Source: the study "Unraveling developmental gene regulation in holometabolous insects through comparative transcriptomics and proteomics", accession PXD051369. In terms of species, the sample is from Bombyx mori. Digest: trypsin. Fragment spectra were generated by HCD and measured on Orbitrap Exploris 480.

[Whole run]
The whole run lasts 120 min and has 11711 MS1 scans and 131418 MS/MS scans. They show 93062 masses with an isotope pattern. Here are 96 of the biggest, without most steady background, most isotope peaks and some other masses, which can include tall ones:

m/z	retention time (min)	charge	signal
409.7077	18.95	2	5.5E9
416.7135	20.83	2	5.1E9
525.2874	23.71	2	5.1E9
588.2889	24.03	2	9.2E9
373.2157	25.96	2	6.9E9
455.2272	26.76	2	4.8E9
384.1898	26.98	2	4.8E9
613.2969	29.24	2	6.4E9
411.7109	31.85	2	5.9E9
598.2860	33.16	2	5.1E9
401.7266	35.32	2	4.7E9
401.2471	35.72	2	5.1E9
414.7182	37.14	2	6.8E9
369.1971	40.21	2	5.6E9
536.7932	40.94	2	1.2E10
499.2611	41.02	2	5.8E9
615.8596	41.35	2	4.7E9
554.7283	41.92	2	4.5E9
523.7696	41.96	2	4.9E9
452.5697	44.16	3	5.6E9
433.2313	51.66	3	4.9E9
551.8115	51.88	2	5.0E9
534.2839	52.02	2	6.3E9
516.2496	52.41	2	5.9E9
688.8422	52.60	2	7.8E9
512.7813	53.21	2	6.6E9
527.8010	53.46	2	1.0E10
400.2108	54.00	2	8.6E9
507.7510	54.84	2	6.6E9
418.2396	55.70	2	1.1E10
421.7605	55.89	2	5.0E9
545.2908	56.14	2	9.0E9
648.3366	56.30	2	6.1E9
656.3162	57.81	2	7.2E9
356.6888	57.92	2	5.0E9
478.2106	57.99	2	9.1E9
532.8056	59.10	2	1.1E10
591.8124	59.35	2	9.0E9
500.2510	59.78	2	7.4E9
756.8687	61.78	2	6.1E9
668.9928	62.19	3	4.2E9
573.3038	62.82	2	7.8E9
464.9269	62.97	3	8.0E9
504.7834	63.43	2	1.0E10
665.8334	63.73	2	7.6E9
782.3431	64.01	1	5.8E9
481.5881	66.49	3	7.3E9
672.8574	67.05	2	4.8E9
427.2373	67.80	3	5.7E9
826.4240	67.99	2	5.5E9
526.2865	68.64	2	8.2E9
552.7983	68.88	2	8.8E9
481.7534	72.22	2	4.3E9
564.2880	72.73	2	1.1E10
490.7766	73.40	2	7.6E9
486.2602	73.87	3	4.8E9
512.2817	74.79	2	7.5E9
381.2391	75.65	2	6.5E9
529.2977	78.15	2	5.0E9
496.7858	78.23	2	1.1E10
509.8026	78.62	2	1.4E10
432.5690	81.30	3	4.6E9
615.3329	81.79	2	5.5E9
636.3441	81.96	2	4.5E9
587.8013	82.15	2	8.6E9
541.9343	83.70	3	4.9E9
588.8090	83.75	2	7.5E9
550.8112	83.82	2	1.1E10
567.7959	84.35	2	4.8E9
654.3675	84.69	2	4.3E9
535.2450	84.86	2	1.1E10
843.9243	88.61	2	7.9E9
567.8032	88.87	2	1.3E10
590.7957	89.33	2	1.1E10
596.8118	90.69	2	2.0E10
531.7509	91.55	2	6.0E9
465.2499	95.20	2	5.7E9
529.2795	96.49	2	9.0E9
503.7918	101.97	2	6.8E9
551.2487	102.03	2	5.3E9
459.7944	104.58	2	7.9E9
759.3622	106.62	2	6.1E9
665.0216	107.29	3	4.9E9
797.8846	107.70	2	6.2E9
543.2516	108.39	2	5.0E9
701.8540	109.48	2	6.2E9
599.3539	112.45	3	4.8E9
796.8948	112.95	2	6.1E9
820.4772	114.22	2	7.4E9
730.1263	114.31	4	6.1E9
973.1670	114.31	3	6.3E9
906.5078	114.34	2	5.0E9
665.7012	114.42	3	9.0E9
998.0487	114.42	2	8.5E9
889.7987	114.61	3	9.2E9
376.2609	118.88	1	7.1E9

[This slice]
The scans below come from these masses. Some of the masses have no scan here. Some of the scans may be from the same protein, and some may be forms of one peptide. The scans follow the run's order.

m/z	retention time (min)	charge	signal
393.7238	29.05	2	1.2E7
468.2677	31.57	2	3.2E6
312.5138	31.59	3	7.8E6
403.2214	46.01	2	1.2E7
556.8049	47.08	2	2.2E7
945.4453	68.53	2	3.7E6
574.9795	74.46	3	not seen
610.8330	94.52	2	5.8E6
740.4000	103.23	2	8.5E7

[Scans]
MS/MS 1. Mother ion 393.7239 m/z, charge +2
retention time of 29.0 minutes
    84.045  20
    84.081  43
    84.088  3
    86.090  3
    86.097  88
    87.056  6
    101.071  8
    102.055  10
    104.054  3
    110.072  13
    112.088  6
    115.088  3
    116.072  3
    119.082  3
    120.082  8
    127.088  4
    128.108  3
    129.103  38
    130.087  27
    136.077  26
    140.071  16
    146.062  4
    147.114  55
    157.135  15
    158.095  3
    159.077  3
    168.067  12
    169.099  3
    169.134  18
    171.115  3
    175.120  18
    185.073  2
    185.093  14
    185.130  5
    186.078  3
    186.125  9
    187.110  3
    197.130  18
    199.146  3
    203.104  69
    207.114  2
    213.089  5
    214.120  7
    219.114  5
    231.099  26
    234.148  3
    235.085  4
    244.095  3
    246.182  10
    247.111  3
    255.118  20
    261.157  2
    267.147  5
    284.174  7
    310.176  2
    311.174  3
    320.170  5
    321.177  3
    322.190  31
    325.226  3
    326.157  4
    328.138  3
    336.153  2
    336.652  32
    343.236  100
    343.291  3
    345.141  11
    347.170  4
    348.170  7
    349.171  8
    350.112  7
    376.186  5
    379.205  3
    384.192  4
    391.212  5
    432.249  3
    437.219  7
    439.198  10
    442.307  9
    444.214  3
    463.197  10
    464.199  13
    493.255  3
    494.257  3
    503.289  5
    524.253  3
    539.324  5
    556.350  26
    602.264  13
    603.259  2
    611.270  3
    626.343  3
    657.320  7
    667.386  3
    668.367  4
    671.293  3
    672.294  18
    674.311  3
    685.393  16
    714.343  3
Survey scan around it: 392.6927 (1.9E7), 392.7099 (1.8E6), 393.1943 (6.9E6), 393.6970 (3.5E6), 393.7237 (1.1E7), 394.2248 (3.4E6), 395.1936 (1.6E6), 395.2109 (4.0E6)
Matched peaks: 84.045 = immonium E-H2O; 84.081 = immonium K-NH3; 87.056 = immonium N; 102.055 = immonium E; 129.103 = y_1-H2O; 130.087 = y_1-NH3; 147.114 = y_1; 203.104 = a_2; 213.089 = b_2-H2O; 231.099 = b_2; 246.182 = y_2; 311.174 = internal NVP; 325.226 = y_3-H2O; 343.236 = y_3; 345.141 = b_3; 442.307 = y_4; 444.214 = b_4; 539.324 = y_5-NH3; 556.350 = y_5; 667.386 = y_6-H2O; 668.367 = y_6-NH3; 685.393 = y_6
Match: TENVPVK, probability 99%

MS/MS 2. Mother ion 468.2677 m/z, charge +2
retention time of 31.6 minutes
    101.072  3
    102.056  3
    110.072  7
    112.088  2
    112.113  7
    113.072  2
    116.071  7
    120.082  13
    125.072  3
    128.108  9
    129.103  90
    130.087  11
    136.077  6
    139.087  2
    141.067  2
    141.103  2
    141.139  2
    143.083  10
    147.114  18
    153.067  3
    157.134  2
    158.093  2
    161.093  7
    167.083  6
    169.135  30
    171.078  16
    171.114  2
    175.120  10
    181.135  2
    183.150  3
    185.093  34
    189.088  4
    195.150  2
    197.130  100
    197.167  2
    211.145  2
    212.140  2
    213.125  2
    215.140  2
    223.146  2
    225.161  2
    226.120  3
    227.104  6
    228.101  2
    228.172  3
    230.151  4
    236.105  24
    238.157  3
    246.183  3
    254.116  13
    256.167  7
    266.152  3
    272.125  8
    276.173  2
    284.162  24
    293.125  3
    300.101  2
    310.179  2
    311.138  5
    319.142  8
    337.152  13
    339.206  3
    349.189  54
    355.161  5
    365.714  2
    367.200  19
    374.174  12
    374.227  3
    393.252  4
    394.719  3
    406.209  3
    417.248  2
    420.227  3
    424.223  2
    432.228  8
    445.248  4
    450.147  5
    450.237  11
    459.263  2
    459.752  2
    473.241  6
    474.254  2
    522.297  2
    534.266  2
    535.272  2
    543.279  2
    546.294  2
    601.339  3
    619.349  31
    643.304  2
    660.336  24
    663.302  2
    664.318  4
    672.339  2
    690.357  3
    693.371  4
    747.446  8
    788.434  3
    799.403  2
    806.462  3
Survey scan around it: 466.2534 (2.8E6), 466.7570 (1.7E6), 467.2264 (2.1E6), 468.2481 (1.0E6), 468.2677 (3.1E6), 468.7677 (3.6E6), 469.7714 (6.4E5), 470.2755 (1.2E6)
Matched peaks: 102.056 = immonium E; 120.082 = immonium F; 129.103 = y_1-H2O; 130.087 = y_1-NH3; 147.114 = y_1; 161.093 = a_2; 171.078 = b_2-H2O; 189.088 = b_2; 228.172 = y_2-H2O; 246.183 = y_2; 310.179 = y_5^2; 365.714 = y_6-NH3^2; 374.227 = y_6^2; 393.252 = y_3; 459.263 = precursor-H2O^2; 459.752 = precursor-NH3^2; 522.297 = y_4; 543.279 = b_5; 601.339 = y_5-H2O; 619.349 = y_5; 672.339 = b_6-H2O; 690.357 = b_6; 747.446 = y_6
Match: STKPEFVK, probability 99%

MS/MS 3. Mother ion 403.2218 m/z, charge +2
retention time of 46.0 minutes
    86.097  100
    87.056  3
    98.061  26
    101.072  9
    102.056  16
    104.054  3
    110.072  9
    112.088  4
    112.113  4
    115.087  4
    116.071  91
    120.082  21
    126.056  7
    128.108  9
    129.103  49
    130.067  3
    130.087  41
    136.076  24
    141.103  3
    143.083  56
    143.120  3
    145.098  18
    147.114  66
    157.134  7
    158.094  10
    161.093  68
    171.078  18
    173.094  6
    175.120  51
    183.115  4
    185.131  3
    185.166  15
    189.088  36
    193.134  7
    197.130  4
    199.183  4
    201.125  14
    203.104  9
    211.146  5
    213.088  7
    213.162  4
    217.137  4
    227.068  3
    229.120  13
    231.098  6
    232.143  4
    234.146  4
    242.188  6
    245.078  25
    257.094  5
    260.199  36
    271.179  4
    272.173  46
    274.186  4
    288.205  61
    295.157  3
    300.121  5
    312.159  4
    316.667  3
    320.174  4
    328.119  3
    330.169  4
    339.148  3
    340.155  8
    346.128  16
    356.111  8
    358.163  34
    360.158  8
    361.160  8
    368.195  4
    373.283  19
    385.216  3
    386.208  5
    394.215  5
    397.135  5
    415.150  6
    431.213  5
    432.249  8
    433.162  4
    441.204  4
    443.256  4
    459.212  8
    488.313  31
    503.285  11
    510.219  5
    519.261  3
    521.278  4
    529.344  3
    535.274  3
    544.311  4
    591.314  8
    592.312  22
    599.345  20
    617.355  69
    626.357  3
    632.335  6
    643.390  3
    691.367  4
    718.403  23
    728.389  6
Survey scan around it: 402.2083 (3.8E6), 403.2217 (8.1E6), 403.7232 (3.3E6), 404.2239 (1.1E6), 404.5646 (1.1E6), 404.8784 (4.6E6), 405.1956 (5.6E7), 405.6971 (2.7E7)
Matched peaks: 86.097 = immonium L/I; 102.056 = immonium E; 129.103 = y_1-H2O; 130.087 = y_1-NH3; 147.114 = y_1; 161.093 = a_2; 171.078 = b_2-H2O; 189.088 = b_2; 242.188 = y_2-H2O; 260.199 = y_2; 300.121 = b_3-H2O; 328.119 = internal TED-H2O; 340.155 = internal EDL-H2O; 346.128 = internal TED; 358.163 = internal EDL; 373.283 = y_3; 394.215 = precursor-H2O^2; 415.150 = b_4-H2O; 433.162 = b_4; 459.212 = internal TEDL; 488.313 = y_4; 599.345 = y_5-H2O; 617.355 = y_5; 718.403 = y_6
Match: STEDLLK, probability 98%

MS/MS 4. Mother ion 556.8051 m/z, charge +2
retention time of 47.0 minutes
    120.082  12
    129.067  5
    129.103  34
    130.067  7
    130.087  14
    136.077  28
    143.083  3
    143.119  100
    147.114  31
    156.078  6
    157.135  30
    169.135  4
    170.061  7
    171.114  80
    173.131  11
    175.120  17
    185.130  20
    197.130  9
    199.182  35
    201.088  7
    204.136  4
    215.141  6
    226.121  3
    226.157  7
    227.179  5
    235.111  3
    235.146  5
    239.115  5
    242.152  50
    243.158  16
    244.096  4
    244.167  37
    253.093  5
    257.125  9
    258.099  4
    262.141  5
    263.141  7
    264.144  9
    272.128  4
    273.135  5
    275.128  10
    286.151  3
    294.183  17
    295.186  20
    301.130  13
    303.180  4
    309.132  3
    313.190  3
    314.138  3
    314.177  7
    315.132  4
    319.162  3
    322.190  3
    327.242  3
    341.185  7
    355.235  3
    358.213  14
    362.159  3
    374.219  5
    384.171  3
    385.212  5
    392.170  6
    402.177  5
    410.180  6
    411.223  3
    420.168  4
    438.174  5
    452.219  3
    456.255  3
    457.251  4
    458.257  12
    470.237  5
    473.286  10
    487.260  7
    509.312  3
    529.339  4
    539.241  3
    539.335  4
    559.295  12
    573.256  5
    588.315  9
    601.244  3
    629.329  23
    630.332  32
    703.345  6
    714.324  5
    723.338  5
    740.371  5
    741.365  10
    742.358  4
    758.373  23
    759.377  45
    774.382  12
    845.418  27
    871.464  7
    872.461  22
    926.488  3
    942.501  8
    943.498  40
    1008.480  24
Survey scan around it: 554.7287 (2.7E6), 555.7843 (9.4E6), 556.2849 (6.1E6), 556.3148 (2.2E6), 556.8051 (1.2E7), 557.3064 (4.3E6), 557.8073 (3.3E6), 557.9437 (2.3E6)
Matched peaks: 129.103 = y_1-H2O; 130.087 = y_1-NH3; 143.119 = a_2; 147.114 = y_1; 171.114 = b_2; 226.157 = y_2-H2O; 242.152 = b_3; 244.167 = y_2; 272.128 = internal EAA; 315.132 = internal AEN; 327.242 = a_4; 341.185 = y_3-NH3; 355.235 = b_4; 358.213 = y_3; 385.212 = internal ALEA; 487.260 = y_4; 629.329 = y_6; 758.373 = y_7; 871.464 = y_8; 942.501 = y_9
Match: AVALEAAENPK, probability 99%

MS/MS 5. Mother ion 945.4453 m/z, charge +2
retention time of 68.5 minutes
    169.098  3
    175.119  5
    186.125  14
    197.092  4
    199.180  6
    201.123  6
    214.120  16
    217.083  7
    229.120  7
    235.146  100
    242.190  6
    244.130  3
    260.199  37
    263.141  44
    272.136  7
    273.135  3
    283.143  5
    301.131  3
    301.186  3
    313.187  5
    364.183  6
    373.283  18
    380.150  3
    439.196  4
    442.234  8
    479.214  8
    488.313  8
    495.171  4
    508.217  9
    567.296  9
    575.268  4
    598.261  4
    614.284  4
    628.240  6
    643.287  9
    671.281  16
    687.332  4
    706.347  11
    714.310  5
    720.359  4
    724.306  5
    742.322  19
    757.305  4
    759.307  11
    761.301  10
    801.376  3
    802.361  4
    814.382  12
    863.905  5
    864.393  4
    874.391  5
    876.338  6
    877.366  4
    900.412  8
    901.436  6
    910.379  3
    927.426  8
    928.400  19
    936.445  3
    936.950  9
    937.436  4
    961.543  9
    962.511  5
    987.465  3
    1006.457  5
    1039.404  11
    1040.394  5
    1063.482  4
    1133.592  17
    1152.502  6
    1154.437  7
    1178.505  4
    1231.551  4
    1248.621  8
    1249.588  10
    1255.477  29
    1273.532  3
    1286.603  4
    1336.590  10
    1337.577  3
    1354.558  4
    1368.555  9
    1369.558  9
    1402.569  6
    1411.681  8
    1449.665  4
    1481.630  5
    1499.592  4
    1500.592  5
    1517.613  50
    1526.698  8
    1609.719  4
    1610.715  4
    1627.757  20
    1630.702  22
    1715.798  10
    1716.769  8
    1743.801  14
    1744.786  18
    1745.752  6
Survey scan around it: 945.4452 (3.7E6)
Against scan 3, the neutral mass is about 1084.45 Da heavier. Shared peaks include scan 3's y_2, y_3 and y_4. Shifted by that mass: scan 3's b_2 to 1273.532 (b_11 here), b_4 to 1517.613 (b_13 here).
Matched peaks: 201.123 = internal VT; 217.083 = internal TD; 229.120 = internal DL; 235.146 = a_2; 242.190 = y_2-H2O; 260.199 = y_2; 263.141 = b_2; 272.136 = internal DR; 364.183 = b_3; 373.283 = y_3; 380.150 = internal TDY; 479.214 = b_4; 488.313 = y_4; 567.296 = y_10^2; 706.347 = y_12^2; 757.305 = b_6; 759.307 = b_13^2; 814.382 = y_14^2; 863.905 = y_15^2; 936.445 = precursor-H2O^2; 936.950 = precursor-NH3^2; 961.543 = y_8; 1133.592 = y_10; 1248.621 = y_11; 1273.532 = b_11; 1402.569 = b_12; 1411.681 = y_12; 1499.592 = b_13-H2O; 1500.592 = b_13-NH3; 1517.613 = b_13; 1526.698 = y_13; 1609.719 = y_14-H2O; 1610.715 = y_14-NH3; 1627.757 = y_14; 1630.702 = b_14; 1715.798 = a_15; 1743.801 = b_15
Match: YVTDYDGDRSTEDLLK, probability 99%

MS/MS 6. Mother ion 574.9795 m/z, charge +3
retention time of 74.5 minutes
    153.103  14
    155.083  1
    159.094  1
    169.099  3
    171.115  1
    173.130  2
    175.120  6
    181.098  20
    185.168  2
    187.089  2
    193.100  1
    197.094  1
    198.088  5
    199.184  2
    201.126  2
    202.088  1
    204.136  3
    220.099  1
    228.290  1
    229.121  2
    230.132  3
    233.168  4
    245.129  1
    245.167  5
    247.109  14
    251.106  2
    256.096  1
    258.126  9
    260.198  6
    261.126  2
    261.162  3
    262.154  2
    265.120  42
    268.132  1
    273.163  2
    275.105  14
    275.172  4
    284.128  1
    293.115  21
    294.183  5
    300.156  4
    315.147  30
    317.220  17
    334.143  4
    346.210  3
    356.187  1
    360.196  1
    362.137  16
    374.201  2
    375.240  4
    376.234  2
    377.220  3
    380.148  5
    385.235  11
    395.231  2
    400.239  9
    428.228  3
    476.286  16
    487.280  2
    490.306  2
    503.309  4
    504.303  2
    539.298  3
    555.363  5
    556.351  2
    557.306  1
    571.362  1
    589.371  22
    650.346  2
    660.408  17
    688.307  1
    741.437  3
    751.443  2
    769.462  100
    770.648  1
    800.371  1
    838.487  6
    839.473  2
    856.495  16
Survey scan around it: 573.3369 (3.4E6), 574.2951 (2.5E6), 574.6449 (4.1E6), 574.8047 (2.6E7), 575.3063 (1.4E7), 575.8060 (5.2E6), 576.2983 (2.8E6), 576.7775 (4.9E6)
Matched peaks: no ion series assigned
Match: not identified

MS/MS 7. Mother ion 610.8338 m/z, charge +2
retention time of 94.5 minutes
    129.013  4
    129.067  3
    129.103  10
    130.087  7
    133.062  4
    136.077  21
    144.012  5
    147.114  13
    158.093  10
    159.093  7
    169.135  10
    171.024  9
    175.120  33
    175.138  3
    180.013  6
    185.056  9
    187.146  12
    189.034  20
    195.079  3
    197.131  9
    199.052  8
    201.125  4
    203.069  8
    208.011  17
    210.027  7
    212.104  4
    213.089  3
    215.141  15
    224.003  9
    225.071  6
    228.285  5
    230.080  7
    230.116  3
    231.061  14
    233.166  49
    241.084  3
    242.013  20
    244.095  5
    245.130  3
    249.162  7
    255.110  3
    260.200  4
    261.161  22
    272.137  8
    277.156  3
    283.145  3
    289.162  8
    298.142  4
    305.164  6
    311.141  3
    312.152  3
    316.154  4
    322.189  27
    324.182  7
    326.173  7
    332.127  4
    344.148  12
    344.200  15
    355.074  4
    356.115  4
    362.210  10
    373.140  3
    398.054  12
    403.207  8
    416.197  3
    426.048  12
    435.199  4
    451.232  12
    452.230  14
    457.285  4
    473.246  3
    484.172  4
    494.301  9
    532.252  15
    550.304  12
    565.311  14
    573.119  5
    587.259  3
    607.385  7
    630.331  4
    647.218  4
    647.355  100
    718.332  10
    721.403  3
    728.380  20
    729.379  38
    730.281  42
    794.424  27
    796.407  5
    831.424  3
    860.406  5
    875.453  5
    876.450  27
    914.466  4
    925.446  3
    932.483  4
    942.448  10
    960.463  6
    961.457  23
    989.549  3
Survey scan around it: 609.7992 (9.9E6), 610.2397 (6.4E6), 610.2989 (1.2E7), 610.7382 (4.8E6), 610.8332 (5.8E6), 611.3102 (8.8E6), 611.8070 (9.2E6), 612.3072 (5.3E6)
Matched peaks: 129.103 = y_1-H2O; 130.087 = y_1-NH3; 147.114 = y_1; 230.116 = a_2; 241.084 = b_2-NH3; 260.200 = y_2; 356.115 = b_3-NH3; 373.140 = b_3; 484.172 = b_4-NH3; 494.301 = y_4; 607.385 = y_5; 961.457 = b_8
Match: QEDQIISFIK, probability 90%
Looks chimeric with: DNLFYIYNR, charge 2, m/z 609.31; its peaks: 175.120 = y_1; 230.080 = b_2; 289.162 = y_2; 452.230 = y_3; 565.311 = y_4; 728.380 = y_5; 875.453 = y_6

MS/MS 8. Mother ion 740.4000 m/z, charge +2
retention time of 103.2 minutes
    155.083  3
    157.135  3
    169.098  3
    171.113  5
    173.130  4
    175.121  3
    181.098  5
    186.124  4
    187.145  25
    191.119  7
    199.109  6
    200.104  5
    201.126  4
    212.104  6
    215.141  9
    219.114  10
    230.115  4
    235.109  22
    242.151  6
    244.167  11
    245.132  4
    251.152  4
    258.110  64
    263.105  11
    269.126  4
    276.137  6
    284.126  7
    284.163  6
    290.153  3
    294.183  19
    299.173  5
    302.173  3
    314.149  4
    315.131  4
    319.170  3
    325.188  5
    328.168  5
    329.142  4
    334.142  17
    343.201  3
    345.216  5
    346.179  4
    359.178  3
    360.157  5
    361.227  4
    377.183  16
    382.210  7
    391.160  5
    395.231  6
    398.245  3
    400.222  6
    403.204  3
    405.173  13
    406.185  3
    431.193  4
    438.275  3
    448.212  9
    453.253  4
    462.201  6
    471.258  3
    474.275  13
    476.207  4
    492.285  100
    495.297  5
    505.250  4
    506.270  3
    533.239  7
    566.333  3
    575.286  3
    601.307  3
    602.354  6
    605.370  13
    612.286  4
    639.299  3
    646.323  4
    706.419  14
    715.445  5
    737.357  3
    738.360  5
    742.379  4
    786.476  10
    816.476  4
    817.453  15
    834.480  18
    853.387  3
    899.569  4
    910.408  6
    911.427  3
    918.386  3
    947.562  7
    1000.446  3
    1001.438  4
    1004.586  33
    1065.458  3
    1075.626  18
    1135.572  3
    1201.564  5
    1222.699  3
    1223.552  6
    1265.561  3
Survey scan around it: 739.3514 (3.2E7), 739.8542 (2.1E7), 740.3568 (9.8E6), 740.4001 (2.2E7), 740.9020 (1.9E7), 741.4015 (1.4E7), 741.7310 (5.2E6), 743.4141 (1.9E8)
Matched peaks: 171.113 = internal GI; 181.098 = internal PT-H2O; 187.145 = internal TL-CO; 191.119 = internal FA-CO; 199.109 = internal PT; 215.141 = internal TL; 219.114 = internal FA; 230.115 = a_3; 235.109 = internal DF-CO; 242.151 = internal IQ; 258.110 = b_3; 263.105 = internal DF; 276.137 = internal FAG; 294.183 = y_2; 299.173 = internal GIQ; 325.188 = internal IQT-H2O; 328.168 = internal PTF-H2O; 334.142 = internal ADF; 343.201 = internal IQT; 346.179 = internal PTF; 377.183 = a_4; 395.231 = y_3; 400.222 = internal GIQT; 405.173 = b_4; 474.275 = y_4-H2O; 492.285 = y_4; 533.239 = b_6; 605.370 = y_5; 646.323 = b_7; 706.419 = y_6; 816.476 = y_7-H2O; 817.453 = y_7-NH3; 834.480 = y_7; 947.562 = y_8; 1004.586 = y_9; 1075.626 = y_10; 1222.699 = y_11
Match: AADFAGIQTLPTFK, probability 99%

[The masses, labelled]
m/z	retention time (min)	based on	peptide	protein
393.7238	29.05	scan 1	TENVPVK	Thioredoxin domain-containing protein (A0A8R2DM14)
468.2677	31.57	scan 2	STKPEFVK	Thioredoxin domain-containing protein (A0A8R2DM14)
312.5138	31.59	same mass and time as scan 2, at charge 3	STKPEFVK	Thioredoxin domain-containing protein (A0A8R2DM14)
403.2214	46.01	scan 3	STEDLLK	Thioredoxin domain-containing protein (A0A8R2DM14)
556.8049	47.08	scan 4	AVALEAAENPK	Thioredoxin domain-containing protein (A0A8R2DM14)
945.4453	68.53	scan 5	YVTDYDGDRSTEDLLK	Thioredoxin domain-containing protein (A0A8R2DM14)
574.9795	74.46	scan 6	unlabelled	-
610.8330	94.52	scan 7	QEDQIISFIK	Thioredoxin domain-containing protein (A0A8R2DM14)
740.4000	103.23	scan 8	AADFAGIQTLPTFK	Thioredoxin domain-containing protein (A0A8R2DM14)

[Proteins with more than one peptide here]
- Scans 1, 2, 3, 4, 5, 7 and 8: 7 peptides of Thioredoxin domain-containing protein (A0A8R2DM14). These scans cover residues 375-384, 438-445, 579-610 and 617-632 of its 664 residues.